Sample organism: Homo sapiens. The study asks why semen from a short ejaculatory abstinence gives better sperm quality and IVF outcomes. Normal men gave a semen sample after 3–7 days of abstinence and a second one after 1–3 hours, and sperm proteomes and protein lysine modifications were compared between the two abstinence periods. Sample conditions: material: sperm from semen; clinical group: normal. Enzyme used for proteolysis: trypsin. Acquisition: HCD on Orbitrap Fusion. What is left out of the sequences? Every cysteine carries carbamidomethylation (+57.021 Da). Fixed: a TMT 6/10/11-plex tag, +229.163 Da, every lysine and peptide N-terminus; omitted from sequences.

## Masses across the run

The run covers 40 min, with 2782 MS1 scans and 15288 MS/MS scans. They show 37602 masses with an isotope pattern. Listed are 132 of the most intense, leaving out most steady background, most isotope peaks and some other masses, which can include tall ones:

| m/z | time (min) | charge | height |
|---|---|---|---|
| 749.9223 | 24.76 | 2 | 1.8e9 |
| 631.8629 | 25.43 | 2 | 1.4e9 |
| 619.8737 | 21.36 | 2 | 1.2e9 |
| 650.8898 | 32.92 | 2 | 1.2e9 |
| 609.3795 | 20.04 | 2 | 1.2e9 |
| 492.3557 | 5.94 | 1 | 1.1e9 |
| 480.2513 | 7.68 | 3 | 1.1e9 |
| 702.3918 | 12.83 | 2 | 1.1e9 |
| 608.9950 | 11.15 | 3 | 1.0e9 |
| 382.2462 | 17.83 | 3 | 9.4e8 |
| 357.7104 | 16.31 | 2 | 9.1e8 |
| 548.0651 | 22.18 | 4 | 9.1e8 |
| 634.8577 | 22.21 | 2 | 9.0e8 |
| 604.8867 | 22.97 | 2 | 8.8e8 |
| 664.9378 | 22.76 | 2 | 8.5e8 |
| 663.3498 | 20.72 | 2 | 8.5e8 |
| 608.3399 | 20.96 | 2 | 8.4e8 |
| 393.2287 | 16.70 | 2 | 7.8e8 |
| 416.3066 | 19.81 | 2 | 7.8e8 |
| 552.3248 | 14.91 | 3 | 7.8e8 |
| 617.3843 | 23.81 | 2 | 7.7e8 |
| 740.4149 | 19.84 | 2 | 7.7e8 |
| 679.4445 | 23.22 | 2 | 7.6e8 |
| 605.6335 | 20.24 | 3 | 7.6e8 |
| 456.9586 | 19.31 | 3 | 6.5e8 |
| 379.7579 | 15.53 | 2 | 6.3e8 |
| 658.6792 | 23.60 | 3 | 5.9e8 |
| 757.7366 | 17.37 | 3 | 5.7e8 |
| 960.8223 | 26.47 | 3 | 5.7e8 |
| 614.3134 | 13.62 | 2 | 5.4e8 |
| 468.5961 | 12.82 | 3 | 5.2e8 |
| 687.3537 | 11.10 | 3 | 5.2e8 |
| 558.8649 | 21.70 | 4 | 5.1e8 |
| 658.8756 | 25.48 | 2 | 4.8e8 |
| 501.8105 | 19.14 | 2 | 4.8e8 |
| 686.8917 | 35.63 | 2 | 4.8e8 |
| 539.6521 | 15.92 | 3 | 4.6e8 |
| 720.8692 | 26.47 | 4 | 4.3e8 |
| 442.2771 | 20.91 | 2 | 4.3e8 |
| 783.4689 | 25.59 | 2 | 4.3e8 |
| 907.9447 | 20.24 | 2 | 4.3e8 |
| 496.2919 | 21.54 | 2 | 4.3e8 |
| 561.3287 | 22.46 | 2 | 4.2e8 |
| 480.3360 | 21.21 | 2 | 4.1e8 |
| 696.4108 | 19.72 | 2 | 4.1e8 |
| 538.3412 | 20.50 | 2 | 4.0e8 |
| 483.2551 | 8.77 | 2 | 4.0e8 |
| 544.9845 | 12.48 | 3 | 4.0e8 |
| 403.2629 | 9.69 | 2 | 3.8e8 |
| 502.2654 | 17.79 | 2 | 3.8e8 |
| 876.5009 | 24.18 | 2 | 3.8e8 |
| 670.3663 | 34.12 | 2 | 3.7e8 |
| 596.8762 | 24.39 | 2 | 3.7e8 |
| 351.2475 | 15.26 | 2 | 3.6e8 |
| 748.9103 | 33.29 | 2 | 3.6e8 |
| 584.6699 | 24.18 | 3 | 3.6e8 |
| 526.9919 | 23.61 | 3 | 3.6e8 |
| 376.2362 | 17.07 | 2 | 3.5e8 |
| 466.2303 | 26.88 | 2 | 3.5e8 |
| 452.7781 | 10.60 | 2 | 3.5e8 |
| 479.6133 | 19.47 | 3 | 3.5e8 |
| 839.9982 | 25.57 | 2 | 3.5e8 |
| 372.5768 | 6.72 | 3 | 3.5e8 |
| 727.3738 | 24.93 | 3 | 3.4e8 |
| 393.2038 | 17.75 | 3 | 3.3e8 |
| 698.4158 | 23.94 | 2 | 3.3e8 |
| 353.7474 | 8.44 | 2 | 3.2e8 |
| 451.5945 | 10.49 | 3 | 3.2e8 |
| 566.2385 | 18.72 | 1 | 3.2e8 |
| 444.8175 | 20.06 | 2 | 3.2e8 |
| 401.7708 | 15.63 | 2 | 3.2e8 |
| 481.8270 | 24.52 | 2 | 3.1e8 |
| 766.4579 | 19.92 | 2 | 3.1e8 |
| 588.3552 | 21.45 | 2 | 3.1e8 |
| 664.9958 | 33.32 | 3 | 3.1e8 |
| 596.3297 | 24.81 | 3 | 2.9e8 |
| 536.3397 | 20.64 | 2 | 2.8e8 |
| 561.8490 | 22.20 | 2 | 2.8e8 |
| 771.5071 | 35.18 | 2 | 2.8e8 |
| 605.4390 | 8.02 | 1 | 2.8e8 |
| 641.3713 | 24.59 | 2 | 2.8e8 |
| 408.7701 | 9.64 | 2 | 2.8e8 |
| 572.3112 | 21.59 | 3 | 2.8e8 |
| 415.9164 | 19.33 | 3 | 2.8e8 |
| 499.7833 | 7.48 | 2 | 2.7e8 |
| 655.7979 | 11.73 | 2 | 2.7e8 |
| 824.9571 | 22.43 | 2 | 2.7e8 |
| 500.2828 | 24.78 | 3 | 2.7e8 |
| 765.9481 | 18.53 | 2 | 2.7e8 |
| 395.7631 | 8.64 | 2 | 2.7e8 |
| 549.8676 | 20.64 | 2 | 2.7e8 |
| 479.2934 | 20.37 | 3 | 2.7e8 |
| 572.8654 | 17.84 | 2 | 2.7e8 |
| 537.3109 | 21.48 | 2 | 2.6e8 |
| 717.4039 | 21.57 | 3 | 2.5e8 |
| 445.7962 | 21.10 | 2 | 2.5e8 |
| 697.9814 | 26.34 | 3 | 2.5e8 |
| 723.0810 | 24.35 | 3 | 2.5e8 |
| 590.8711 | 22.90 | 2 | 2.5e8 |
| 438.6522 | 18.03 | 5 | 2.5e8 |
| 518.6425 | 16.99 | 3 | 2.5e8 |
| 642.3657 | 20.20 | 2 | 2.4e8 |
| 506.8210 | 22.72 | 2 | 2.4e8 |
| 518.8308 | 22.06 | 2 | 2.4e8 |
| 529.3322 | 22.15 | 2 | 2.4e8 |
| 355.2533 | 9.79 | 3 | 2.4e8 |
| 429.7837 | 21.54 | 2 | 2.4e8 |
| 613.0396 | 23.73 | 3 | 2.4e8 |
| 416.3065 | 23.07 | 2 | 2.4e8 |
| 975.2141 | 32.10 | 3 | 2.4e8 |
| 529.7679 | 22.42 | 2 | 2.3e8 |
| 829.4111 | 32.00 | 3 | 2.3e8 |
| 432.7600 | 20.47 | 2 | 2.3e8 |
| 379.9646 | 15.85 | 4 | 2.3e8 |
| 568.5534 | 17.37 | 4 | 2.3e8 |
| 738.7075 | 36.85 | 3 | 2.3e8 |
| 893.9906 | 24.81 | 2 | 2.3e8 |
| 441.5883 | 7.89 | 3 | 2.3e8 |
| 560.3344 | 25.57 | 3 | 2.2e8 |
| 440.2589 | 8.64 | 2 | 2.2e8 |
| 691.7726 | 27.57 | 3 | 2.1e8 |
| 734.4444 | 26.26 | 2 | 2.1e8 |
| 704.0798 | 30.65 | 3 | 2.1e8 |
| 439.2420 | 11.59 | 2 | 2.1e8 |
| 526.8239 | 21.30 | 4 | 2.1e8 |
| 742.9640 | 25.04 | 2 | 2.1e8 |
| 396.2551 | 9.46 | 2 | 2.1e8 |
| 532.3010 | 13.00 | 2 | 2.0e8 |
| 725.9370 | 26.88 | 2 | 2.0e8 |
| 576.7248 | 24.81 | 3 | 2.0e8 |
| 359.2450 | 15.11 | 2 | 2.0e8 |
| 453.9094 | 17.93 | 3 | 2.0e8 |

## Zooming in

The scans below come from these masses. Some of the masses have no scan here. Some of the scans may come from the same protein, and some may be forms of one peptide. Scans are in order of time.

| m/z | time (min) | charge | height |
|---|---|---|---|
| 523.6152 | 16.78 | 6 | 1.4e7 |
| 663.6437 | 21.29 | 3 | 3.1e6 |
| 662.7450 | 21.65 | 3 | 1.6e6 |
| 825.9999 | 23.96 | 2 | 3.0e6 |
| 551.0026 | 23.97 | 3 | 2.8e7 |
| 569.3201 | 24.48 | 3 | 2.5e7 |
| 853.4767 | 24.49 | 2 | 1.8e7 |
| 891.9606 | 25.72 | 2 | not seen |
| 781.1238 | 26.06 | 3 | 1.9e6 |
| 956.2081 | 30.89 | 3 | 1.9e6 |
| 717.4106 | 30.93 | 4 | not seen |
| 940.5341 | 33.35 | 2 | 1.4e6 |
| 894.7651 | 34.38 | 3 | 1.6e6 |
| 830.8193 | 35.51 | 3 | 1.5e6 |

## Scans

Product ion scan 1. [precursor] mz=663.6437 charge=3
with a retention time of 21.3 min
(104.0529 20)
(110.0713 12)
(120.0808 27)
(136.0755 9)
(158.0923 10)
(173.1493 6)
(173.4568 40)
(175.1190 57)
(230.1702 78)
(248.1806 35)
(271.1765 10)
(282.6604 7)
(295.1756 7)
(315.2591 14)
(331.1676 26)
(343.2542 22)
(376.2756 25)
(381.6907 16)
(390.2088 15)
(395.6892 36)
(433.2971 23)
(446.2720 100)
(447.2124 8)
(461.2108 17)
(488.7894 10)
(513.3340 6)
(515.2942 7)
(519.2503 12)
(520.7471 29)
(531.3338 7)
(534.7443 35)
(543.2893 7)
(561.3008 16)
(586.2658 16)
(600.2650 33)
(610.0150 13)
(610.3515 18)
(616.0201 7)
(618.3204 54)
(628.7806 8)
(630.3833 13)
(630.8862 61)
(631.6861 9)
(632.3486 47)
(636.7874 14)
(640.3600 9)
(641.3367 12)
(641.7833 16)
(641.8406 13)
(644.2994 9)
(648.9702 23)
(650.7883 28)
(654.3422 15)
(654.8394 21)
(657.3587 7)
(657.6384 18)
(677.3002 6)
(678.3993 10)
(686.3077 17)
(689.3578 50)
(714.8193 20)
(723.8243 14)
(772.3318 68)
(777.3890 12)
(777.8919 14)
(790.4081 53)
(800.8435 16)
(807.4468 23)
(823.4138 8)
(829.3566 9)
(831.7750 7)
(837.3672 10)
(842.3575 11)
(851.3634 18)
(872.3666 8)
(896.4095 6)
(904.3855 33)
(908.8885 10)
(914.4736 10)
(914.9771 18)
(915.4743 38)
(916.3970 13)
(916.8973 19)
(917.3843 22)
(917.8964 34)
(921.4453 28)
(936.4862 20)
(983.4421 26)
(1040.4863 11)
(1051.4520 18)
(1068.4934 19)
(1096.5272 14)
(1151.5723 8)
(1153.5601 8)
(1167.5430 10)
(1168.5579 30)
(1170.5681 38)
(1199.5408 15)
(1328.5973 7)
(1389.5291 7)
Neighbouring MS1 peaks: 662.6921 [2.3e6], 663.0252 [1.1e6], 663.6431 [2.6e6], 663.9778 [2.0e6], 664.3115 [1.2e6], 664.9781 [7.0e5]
Candidates:
1. CRDEMFMTAGN(deam)GTIR, probability 99%
Explained peaks: 446.2720 -> y4, 230.1702 -> cleaved tag, 772.3318 -> b11++, 175.1190 -> y1, 618.3204 -> y6, 790.4081 -> y8, 689.3578 -> y7, 395.6892 -> b4++, 534.7443 -> b6++, 904.3855 -> b5-NH3, 600.2650 -> b7++, 650.7883 -> b8++, 921.4453 -> y9, 120.0808 -> Imm-F, 331.1676 -> b3++, 714.8193 -> b10++, 104.0529 -> Imm-M, 851.3634 -> b13++, 657.6384 -> prec-H2O+++, 1051.4520 -> b6-NH3, 461.2108 -> b5++, 686.3077 -> b9++, 561.3008 -> y5, 800.8435 -> b12++, 641.7833 -> b8-H2O++, 842.3575 -> b13-H2O++, 158.0923 -> y1-NH3, 271.1765 -> y2-NH3, 644.2994 -> b3-NH3, 1328.5973 -> y12, 543.2893 -> y5-H2O, 677.3002 -> b9-H2O++

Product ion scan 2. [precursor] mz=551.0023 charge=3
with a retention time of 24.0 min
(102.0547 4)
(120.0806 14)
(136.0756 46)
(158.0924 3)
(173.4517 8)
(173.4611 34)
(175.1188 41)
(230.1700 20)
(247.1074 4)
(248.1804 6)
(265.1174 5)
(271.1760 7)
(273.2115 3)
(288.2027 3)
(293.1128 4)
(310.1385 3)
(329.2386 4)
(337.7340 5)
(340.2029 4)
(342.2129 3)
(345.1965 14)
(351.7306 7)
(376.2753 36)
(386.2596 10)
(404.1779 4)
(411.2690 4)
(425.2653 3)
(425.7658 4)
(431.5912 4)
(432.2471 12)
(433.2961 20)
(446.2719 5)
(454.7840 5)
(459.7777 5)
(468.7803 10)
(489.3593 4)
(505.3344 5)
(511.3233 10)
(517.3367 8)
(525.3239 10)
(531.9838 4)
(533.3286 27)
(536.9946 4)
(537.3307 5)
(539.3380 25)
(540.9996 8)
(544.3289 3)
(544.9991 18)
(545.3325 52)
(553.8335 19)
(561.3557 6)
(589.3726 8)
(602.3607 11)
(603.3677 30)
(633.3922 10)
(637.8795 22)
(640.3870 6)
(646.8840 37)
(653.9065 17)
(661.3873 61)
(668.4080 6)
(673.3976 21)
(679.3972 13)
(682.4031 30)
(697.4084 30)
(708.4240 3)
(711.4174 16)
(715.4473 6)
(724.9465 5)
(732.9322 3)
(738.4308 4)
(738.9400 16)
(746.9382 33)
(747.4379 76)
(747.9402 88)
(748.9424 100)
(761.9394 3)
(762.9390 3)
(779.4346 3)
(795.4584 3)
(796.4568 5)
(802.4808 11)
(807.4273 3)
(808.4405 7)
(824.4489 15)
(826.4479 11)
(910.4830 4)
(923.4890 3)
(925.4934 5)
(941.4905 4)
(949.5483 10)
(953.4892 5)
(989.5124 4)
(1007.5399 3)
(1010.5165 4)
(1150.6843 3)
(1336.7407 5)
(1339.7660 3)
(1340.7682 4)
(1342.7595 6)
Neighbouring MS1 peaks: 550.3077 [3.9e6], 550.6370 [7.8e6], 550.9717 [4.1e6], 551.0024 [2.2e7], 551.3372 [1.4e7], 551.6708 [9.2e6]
Candidates:
1. DKFSLGVSAIR, probability 99%
Explained peaks: 175.1188 -> y1, 646.8840 -> b8++, 603.3677 -> b7++, 682.4031 -> b9++, 637.8795 -> b8-H2O++, 673.3976 -> b9-H2O++, 230.1700 -> cleaved tag, 553.8335 -> b6++, 544.9991 -> prec-H2O+++, 653.9065 -> y10++, 738.9400 -> b10++, 120.0806 -> Imm-F, 345.1965 -> b1, 602.3607 -> y6, 802.4808 -> y8, 525.3239 -> b5++, 468.7803 -> b4++, 949.5483 -> y9, 351.7306 -> b2++, 271.1760 -> y2-NH3, 715.4473 -> y7, 446.2719 -> y4, 459.7777 -> b4-H2O++, 158.0924 -> y1-NH3, 342.2129 -> y3-NH3, 288.2027 -> y2, 425.2653 -> b3++
Probable second peptide in the scan: AMLPPNSFQGK, charge 3, m/z 549.98; its peaks: 376.2753 -> y1, 432.2471 -> b2, 433.2961 -> y2, 545.3325 -> b3, 561.3557 -> y3, 708.4240 -> y4, 795.4584 -> y5

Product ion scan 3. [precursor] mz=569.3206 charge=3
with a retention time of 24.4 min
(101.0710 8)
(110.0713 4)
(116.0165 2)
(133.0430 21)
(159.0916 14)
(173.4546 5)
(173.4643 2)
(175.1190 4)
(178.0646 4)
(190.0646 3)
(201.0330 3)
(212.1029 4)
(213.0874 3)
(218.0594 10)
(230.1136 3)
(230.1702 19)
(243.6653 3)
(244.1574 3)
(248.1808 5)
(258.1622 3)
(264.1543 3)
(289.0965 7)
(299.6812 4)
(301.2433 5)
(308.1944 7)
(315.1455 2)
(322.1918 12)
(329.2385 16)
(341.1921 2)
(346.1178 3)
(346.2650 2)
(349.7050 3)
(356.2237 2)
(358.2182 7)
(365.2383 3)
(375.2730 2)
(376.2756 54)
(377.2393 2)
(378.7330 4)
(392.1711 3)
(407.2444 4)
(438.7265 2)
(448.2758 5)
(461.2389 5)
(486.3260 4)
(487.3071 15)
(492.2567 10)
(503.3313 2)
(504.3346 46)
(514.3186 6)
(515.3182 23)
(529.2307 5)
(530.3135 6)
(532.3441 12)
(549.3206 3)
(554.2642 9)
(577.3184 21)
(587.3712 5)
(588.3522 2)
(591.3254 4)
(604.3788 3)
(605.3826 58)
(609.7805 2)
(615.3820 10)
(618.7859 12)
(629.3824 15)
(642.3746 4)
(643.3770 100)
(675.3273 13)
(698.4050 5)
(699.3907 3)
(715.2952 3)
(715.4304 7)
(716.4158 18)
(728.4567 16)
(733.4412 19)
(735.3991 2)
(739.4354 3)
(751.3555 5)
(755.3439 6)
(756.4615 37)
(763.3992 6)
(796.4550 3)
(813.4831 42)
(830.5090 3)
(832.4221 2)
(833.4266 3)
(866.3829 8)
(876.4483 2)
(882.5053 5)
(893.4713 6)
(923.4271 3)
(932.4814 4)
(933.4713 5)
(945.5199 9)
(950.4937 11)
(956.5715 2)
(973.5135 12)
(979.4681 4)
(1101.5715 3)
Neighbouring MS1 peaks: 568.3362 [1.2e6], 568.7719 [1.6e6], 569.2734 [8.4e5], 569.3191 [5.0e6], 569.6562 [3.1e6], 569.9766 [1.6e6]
Candidates:
1. VWQIGCQTQK, probability 99%
Explained peaks: 643.3770 -> b3, 605.3826 -> y3, 376.2756 -> y1, 504.3346 -> y2, 813.4831 -> b5, 756.4615 -> b4, 515.3182 -> b2, 133.0430 -> Imm-C(cam), 230.1702 -> cleaved tag, 733.4412 -> y4, 716.4158 -> y4-NH3, 329.2385 -> b1, 487.3071 -> y2-NH3, 159.0916 -> Imm-W, 973.5135 -> b6, 950.4937 -> y6, 218.0594 -> internal GC, 615.3820 -> a3, 945.5199 -> a6, 101.0710 -> Imm-Q, 715.4304 -> y4-H2O, 358.2182 -> y4-H2O++, 289.0965 -> internal CQ, 893.4713 -> y5, 933.4713 -> y6-NH3, 301.2433 -> a1, 587.3712 -> y3-H2O, 212.1029 -> internal QT-H2O, 932.4814 -> y6-H2O, 486.3260 -> y2-H2O, 190.0646 -> internal GC-CO, 230.1136 -> internal QT, 1101.5715 -> b7, 796.4550 -> b5-NH3, 346.1178 -> internal GCQ, 739.4354 -> b4-NH3, 244.1574 -> y2-NH3++, 315.1455 -> internal WQ, 876.4483 -> y5-NH3, 438.7265 -> y5-NH3++, 588.3522 -> y3-NH3

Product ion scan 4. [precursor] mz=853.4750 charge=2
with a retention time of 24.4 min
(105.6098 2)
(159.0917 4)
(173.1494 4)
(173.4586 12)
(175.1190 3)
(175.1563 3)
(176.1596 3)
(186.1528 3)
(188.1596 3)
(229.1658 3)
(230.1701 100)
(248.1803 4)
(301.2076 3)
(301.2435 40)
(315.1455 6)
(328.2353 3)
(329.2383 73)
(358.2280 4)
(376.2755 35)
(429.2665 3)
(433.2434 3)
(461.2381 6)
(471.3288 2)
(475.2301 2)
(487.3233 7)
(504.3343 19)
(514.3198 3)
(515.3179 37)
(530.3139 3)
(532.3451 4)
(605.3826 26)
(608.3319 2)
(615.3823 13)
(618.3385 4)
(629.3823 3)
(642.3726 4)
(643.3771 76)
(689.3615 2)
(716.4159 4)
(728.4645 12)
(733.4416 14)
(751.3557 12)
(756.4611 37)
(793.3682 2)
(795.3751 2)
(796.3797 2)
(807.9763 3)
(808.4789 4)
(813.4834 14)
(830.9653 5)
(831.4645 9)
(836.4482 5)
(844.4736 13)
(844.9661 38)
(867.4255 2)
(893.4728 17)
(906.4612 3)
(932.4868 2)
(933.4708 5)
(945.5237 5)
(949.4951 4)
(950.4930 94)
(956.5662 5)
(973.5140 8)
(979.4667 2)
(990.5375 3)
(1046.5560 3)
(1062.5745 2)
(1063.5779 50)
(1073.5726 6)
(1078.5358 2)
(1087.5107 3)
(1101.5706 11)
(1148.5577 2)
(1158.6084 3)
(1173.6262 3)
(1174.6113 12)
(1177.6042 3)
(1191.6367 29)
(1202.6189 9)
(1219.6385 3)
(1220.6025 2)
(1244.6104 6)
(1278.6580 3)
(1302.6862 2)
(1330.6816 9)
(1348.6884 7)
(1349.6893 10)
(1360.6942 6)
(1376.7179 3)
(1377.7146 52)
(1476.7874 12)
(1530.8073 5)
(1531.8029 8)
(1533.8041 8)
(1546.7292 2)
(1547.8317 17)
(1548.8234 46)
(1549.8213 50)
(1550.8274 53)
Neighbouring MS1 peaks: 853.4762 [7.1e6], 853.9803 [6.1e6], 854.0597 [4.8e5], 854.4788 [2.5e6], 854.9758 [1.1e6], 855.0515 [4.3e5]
Same neutral mass as scan 3, at another charge and at about the same time. Shared peaks include that scan's b6, b7, y1, y2, y3, y4, y5 and y6.
Candidates:
1. VWQIGCQTQK, probability 99%
Explained peaks: 230.1701 -> cleaved tag, 950.4930 -> y6, 643.3771 -> b3, 329.2383 -> b1, 1377.7146 -> y9, 1063.5779 -> y7, 301.2435 -> a1, 844.9661 -> prec-NH3++, 756.4611 -> b4, 515.3179 -> b2, 376.2755 -> y1, 1191.6367 -> y8, 605.3826 -> y3, 504.3343 -> y2, 893.4728 -> y5, 813.4834 -> b5, 733.4416 -> y4, 844.4736 -> prec-H2O++, 615.3823 -> a3, 1174.6113 -> y8-NH3, 728.4645 -> a4, 1101.5706 -> b7, 1202.6189 -> b8, 1330.6816 -> b9, 973.5140 -> b6, 487.3233 -> a2, 315.1455 -> internal WQ, 1073.5726 -> a7, 1360.6942 -> y9-NH3, 945.5237 -> a6, 933.4708 -> y6-NH3, 716.4159 -> y4-NH3, 159.0917 -> Imm-W, 1046.5560 -> y7-NH3, 1173.6262 -> y8-H2O, 1302.6862 -> a9, 689.3615 -> y9++, 932.4868 -> y6-H2O

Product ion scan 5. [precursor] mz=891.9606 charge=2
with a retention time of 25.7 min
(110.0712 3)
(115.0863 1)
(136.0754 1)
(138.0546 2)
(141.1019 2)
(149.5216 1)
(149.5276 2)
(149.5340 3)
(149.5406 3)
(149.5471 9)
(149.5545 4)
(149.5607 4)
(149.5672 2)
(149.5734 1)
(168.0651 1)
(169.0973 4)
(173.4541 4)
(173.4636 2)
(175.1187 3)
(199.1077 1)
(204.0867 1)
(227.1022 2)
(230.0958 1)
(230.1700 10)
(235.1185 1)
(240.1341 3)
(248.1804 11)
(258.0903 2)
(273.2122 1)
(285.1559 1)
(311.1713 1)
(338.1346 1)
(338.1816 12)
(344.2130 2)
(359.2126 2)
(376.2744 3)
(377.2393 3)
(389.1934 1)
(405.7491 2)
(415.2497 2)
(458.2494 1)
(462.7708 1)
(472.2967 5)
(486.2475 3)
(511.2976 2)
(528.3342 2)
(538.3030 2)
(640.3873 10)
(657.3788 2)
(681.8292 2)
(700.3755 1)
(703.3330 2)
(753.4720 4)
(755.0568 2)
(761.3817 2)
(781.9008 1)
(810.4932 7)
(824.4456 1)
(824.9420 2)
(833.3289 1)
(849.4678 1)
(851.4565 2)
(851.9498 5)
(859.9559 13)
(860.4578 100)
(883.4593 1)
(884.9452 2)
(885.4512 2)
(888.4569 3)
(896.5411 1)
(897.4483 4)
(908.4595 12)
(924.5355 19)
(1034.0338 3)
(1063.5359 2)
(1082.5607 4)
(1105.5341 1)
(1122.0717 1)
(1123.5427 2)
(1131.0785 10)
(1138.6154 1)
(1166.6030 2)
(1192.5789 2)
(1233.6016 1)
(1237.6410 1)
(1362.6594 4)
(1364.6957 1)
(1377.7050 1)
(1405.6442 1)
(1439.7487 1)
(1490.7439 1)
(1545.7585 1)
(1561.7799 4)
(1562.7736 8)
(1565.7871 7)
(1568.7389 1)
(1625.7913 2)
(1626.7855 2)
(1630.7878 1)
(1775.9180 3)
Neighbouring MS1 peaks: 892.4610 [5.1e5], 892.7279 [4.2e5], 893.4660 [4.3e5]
Candidates: no peptide assigned

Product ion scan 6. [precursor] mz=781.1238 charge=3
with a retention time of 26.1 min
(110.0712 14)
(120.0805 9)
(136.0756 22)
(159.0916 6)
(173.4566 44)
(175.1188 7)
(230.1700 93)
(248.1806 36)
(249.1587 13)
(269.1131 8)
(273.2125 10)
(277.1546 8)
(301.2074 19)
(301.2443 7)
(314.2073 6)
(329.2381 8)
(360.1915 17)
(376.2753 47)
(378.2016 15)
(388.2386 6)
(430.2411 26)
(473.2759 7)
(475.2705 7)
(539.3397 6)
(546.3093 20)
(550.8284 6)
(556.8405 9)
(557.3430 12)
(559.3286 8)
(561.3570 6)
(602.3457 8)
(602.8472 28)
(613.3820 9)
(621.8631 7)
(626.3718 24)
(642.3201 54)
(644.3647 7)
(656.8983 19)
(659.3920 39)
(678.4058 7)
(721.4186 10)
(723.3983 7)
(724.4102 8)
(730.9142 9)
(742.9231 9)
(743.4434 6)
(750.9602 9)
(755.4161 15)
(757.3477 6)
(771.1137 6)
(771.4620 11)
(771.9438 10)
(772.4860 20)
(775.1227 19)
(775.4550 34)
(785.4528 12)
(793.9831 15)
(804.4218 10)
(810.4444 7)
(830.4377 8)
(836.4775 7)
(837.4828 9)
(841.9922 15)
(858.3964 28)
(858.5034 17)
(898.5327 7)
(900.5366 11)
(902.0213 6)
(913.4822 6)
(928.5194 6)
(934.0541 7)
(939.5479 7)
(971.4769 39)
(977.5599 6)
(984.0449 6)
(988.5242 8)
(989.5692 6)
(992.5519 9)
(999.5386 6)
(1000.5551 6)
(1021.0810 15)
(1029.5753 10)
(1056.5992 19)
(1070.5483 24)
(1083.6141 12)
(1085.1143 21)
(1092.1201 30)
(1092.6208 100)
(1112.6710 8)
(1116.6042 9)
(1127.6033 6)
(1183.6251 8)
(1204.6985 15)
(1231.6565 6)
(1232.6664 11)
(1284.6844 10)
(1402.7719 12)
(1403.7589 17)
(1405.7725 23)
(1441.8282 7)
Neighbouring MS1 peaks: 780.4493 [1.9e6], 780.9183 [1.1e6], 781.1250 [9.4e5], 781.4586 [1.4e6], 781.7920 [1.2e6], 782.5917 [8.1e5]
Candidates:
1. ASSALIQESLKESYK, probability 99%
Explained peaks: 230.1700 -> cleaved tag, 376.2753 -> y1, 659.3920 -> b5, 775.4550 -> prec-NH3+++, 626.3718 -> y3, 136.0756 -> Imm-Y, 546.3093 -> b4, 772.4860 -> b6, 301.2074 -> b1, 775.1227 -> prec-H2O+++, 656.8983 -> y7++, 858.5034 -> b12++, 755.4161 -> y4, 1021.0810 -> y14++, 793.9831 -> b11++, 841.9922 -> y10++, 785.4528 -> y9++, 557.3430 -> y5++ 13C, 900.5366 -> b7, 721.4186 -> y8++, 273.2125 -> a1, 1029.5753 -> b8, 556.8405 -> y5++, 1116.6042 -> b9, 613.3820 -> y6++, 1112.6710 -> y5, 475.2705 -> b3, 1441.8282 -> y8, 898.5327 -> y11++, 934.0541 -> y12++, 539.3397 -> y2, 388.2386 -> b2, 977.5599 -> y13++, 902.0213 -> b13++

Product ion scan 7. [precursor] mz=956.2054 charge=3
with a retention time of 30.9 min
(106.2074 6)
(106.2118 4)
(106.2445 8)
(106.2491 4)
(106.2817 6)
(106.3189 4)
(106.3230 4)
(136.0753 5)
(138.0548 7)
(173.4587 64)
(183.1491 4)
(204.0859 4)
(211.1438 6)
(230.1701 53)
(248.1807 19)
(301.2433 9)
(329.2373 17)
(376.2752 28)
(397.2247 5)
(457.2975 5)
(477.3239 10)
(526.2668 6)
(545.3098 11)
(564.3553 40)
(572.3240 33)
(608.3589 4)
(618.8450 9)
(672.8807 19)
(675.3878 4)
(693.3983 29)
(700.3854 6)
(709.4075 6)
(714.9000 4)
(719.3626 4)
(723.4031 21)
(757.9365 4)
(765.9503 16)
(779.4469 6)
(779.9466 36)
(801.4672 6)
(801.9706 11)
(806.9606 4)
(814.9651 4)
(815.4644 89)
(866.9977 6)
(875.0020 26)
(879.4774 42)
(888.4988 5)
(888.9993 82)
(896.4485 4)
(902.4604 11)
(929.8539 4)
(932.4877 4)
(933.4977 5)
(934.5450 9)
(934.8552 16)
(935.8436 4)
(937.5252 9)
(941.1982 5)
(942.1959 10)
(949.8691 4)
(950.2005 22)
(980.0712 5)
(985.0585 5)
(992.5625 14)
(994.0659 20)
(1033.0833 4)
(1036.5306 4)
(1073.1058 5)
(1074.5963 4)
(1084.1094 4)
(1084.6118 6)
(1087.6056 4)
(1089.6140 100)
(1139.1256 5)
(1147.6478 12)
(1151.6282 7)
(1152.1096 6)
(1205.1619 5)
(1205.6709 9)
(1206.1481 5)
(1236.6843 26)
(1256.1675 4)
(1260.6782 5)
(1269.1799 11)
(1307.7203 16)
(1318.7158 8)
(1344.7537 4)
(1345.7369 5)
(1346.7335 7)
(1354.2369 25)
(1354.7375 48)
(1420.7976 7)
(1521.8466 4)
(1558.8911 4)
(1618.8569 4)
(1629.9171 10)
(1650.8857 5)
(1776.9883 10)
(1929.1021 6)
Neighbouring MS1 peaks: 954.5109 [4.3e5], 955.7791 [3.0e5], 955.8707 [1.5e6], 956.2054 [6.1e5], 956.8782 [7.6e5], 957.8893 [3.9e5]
Candidates:
1. VQDQTGKETLAFPLWESTK with an M+1 precursor, probability 99%
Explained peaks: 1089.6140 -> y7, 815.4644 -> b11++, 888.9993 -> b12++, 230.1701 -> cleaved tag, 879.4774 -> y5, 564.3553 -> y3, 779.9466 -> b10++, 572.3240 -> b3, 693.3983 -> y4, 376.2752 -> y1, 1236.6843 -> y8, 950.2005 -> prec-NH3+++, 723.4031 -> b9++, 994.0659 -> b14++, 672.8807 -> b8++, 329.2373 -> b1, 1307.7203 -> y9, 992.5625 -> y6, 1147.6478 -> y16++, 1269.1799 -> y18++, 545.3098 -> y7++, 1629.9171 -> b11, 1776.9883 -> b12, 477.3239 -> y2, 1205.6709 -> y17++ 13C, 618.8450 -> y8++, 301.2433 -> a1, 937.5252 -> b13++, 1420.7976 -> y10, 1151.6282 -> b16++, 526.2668 -> internal PLWE, 211.1438 -> internal PL, 700.3854 -> b4, 1139.1256 -> y16-NH3++, 457.2975 -> b2, 1205.1619 -> y17++, 985.0585 -> b14-H2O++, 397.2247 -> internal PLW, 1650.8857 -> y12, 1260.6782 -> y18-NH3++, 608.3589 -> b7++, 1344.7537 -> b8, 949.8691 -> prec-H2O+++, 1521.8466 -> y11, 675.3878 -> y4-H2O, 183.1491 -> internal PL-CO, 1558.8911 -> b10, 1033.0833 -> y14++

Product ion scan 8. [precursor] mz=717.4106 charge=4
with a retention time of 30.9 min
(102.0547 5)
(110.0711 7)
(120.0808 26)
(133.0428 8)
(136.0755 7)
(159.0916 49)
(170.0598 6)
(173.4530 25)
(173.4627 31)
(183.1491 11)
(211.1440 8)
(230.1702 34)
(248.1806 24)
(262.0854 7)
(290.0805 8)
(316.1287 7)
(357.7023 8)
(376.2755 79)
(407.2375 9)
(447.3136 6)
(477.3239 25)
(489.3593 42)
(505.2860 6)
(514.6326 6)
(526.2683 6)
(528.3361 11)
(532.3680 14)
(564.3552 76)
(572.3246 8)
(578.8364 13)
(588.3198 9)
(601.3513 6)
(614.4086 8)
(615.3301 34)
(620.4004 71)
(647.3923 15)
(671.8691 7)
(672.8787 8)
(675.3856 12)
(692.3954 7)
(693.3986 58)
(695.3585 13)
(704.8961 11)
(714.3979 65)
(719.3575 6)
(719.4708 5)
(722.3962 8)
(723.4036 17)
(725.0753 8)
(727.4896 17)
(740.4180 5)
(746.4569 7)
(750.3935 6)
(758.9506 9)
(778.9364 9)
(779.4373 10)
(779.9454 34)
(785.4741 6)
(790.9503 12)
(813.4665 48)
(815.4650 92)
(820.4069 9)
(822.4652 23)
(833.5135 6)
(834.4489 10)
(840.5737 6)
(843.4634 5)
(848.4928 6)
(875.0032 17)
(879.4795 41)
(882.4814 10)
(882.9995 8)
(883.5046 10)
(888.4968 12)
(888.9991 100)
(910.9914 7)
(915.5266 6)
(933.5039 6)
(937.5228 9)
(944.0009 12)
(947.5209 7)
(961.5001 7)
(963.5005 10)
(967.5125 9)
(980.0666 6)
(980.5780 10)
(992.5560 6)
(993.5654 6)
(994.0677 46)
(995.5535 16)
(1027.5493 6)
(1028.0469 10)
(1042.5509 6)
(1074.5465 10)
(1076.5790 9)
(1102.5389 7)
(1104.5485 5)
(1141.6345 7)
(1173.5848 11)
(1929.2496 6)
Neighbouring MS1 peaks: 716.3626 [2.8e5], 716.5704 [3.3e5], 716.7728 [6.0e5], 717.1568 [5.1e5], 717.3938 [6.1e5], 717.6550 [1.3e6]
Candidates:
1. VQDQTGKETLAFPLWESTK with an M+1 precursor, probability 99%
Explained peaks: 888.9991 -> b12++, 815.4650 -> b11++, 376.2755 -> y1, 564.3552 -> y3, 714.3979 -> b9-H2O++, 693.3986 -> y4, 159.0916 -> Imm-W, 994.0677 -> b14++, 879.4795 -> y5, 230.1702 -> cleaved tag, 779.9454 -> b10++, 120.0808 -> Imm-F, 477.3239 -> y2, 723.4036 -> b9++, 675.3856 -> y4-H2O, 183.1491 -> internal PL-CO, 937.5228 -> b13++, 572.3246 -> b3, 211.1440 -> internal PL, 672.8787 -> b8++, 316.1287 -> internal WE, 993.5654 -> y6 13C, 992.5560 -> y6, 526.2683 -> internal PLWE, 102.0547 -> Imm-E

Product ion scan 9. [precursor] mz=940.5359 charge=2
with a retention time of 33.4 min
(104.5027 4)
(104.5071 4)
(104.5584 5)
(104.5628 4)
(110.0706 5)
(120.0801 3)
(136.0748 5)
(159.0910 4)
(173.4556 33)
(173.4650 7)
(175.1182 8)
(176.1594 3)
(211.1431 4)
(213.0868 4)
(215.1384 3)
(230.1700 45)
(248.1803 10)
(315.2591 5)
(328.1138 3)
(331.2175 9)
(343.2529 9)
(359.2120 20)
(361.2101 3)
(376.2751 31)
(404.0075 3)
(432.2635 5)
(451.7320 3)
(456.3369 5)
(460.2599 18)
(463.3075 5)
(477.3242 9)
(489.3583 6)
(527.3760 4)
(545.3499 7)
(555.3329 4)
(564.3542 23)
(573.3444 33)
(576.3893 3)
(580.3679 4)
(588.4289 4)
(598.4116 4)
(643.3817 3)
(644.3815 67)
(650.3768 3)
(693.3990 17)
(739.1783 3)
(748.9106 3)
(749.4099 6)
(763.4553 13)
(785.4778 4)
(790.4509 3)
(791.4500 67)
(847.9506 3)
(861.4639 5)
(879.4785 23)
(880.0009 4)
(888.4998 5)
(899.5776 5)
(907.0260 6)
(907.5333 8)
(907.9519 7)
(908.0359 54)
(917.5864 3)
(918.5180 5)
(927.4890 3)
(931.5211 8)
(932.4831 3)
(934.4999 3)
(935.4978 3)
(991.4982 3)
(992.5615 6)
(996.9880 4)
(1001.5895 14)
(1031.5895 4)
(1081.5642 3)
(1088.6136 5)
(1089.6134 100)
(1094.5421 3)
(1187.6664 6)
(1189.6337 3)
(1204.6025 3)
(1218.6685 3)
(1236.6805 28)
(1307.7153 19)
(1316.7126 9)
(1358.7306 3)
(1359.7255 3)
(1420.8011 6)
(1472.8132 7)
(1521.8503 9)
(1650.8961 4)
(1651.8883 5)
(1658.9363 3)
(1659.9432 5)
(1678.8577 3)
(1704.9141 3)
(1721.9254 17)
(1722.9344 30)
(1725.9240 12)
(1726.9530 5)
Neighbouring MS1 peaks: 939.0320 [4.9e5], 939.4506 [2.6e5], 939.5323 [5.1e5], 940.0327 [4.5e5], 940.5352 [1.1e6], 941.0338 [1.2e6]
Candidates:
1. ETLAFPLWESTK, probability 99%
Explained peaks: 1089.6134 -> y7, 791.4500 -> b5, 644.3815 -> b4, 230.1700 -> cleaved tag, 573.3444 -> b3, 376.2751 -> y1, 1236.6805 -> y8, 879.4785 -> y5, 564.3542 -> y3, 359.2120 -> b1, 1307.7153 -> y9, 460.2599 -> b2, 693.3990 -> y4, 1001.5895 -> b7, 763.4553 -> a5, 477.3242 -> y2, 331.2175 -> a1, 1316.7126 -> b9, 1521.8503 -> y11, 931.5211 -> prec-H2O++, 545.3499 -> a3, 1420.8011 -> y10, 992.5615 -> y6, 1187.6664 -> b8, 888.4998 -> b6, 861.4639 -> y5-H2O, 432.2635 -> a2, 159.0910 -> Imm-W, 211.1431 -> internal PL, 555.3329 -> b3-H2O, 1218.6685 -> y8-H2O, 120.0801 -> Imm-F, 215.1384 -> internal TL

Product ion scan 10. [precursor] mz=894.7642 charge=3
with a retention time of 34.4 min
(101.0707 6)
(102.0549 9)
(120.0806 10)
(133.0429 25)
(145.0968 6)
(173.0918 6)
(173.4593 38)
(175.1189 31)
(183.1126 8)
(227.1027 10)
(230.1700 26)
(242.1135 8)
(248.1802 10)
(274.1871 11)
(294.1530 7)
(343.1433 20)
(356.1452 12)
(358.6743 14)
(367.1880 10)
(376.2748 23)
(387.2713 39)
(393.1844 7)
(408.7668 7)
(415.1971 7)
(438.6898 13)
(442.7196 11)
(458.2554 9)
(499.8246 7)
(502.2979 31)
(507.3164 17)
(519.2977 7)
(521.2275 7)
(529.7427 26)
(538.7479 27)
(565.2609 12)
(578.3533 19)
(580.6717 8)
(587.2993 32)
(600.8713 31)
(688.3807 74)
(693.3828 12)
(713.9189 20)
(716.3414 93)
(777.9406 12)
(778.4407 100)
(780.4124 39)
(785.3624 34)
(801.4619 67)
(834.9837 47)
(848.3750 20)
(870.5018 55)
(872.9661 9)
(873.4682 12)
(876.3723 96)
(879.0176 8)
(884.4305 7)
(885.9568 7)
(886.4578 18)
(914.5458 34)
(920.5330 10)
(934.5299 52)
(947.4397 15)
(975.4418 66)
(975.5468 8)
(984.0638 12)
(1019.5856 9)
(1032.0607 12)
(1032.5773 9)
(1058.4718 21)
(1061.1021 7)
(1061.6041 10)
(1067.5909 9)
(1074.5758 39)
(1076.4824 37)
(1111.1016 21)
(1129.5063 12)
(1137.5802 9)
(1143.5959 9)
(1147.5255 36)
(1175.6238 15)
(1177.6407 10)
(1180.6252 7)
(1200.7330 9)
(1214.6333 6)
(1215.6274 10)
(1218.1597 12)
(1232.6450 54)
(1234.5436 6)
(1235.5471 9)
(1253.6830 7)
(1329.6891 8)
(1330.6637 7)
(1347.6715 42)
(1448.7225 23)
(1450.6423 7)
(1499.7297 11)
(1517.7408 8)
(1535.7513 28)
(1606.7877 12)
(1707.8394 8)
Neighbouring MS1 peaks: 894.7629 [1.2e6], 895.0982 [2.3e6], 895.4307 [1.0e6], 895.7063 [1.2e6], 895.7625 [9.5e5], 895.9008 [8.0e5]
Candidates:
1. NNEECVTASTDGTCIIWDLVR, probability 99%
Explained peaks: 876.3723 -> b5, 716.3414 -> b4, 688.3807 -> y5, 801.4619 -> y6, 975.4418 -> b6, 1232.6450 -> y10, 1347.6715 -> y11, 387.2713 -> y3, 1074.5758 -> y8, 1076.4824 -> b7, 1147.5255 -> b8, 914.5458 -> y7, 587.2993 -> b3, 175.1189 -> y1, 502.2979 -> y4, 1535.7513 -> y13, 230.1700 -> cleaved tag, 133.0429 -> Imm-C(cam), 1448.7225 -> y12, 1058.4718 -> b7-H2O, 848.3750 -> a5, 1175.6238 -> y9, 947.4397 -> a6, 1129.5063 -> b8-H2O, 1606.7877 -> y14, 274.1871 -> y2, 1215.6274 -> y10-NH3, 458.2554 -> b2, 102.0549 -> Imm-E, 1517.7408 -> y13-H2O, 1707.8394 -> y15, 415.1971 -> internal IWD, 1450.6423 -> b11, 1214.6333 -> y10-H2O, 145.0968 -> internal TA-CO, 173.0918 -> internal TA

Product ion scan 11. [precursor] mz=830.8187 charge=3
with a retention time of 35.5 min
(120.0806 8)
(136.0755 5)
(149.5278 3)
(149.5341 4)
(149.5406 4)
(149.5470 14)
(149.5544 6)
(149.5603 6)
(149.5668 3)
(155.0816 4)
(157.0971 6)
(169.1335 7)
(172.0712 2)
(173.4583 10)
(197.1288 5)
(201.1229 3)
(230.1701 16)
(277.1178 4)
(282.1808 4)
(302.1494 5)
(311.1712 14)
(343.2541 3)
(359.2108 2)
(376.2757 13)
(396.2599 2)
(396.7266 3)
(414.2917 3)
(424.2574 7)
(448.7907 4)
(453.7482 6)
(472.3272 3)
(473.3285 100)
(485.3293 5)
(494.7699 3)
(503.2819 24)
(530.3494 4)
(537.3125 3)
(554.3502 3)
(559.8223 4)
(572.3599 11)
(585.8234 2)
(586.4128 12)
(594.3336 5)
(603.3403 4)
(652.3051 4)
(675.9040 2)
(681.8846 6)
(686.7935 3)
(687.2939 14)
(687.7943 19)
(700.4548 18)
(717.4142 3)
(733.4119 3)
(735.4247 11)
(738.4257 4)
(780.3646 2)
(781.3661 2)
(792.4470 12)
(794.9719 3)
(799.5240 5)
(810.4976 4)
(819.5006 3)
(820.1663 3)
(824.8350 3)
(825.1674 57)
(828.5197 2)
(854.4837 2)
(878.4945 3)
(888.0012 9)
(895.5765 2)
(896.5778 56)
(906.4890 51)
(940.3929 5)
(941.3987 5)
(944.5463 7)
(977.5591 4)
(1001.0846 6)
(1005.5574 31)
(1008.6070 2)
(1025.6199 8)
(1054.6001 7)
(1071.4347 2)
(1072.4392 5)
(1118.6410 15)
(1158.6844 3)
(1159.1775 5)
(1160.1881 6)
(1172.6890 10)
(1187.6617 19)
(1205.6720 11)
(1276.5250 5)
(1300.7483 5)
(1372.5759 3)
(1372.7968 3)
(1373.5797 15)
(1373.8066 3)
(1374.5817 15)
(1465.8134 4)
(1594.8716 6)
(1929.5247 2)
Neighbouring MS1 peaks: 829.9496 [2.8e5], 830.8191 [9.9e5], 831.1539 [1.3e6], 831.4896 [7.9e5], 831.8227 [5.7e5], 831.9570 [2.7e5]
Candidates:
1. IAASYGNVISIFEPVNLPK, probability 99%
Explained peaks: 473.3285 -> y2, 896.5778 -> y6, 906.4890 -> b7, 1005.5574 -> b8, 1187.6617 -> b10-H2O, 700.4548 -> y4, 230.1701 -> cleaved tag, 1118.6410 -> b9, 311.1712 -> internal PVN, 376.2757 -> y1, 586.4128 -> y3, 792.4470 -> b6, 1205.6720 -> b10, 735.4247 -> b5, 572.3599 -> b4, 1172.6890 -> y8, 1025.6199 -> y7, 120.0806 -> Imm-F, 169.1335 -> internal PV-CO, 424.2574 -> internal PVNL, 1594.8716 -> b13, 136.0755 -> Imm-Y, 485.3293 -> b3, 799.5240 -> y5, 1300.7483 -> b11-H2O, 197.1288 -> internal PV, 277.1178 -> internal FE, 448.7907 -> y6++, 1465.8134 -> b12, 977.5591 -> a8, 878.4945 -> a7, 201.1229 -> internal IS, 1373.8066 -> y10 13C, 343.2541 -> b1, 414.2917 -> b2, 1372.7968 -> y10, 554.3502 -> b4-H2O, 717.4142 -> b5-H2O, 172.0712 -> internal GN

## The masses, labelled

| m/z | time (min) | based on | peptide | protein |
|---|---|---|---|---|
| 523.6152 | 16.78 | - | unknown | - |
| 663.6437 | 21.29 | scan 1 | CRDEMFMTAGN(deam)GTIR | CFAP52 |
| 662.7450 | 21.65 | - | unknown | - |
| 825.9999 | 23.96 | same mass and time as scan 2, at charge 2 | DKFSLGVSAIR | CFAP52 |
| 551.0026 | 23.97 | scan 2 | DKFSLGVSAIR | CFAP52 |
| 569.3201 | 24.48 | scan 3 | VWQIGCQTQK | CFAP52 |
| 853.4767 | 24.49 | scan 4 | VWQIGCQTQK | CFAP52 |
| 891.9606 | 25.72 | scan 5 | unknown | - |
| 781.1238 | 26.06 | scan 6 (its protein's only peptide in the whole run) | ASSALIQESLKESYK | DYNC2H1 (rests on one peptide) |
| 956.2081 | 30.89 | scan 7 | VQDQTGKETLAFPLWESTK with an M+1 precursor | DMXL1 |
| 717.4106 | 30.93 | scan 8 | VQDQTGKETLAFPLWESTK with an M+1 precursor | DMXL1 |
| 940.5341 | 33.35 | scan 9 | ETLAFPLWESTK | DMXL1 |
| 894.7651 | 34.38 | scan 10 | NNEECVTASTDGTCIIWDLVR | CFAP52 |
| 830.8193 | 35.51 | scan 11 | IAASYGNVISIFEPVNLPK | DMXL1 |

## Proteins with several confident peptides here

- Scans 1, 2, 3, 4 and 10: 4 peptides of Cilia- and flagella-associated protein 52 (CFAP52, Q8N1V2). These scans cover residues 169-183, 247-257, 443-452 and 472-492 of its 620 residues.
- Scans 7, 8, 9 and 11: 3 peptides of DmX-like protein 1 (DMXL1, Q9Y485). These scans cover residues 72-90 and 1172-1190 of its 3027 residues.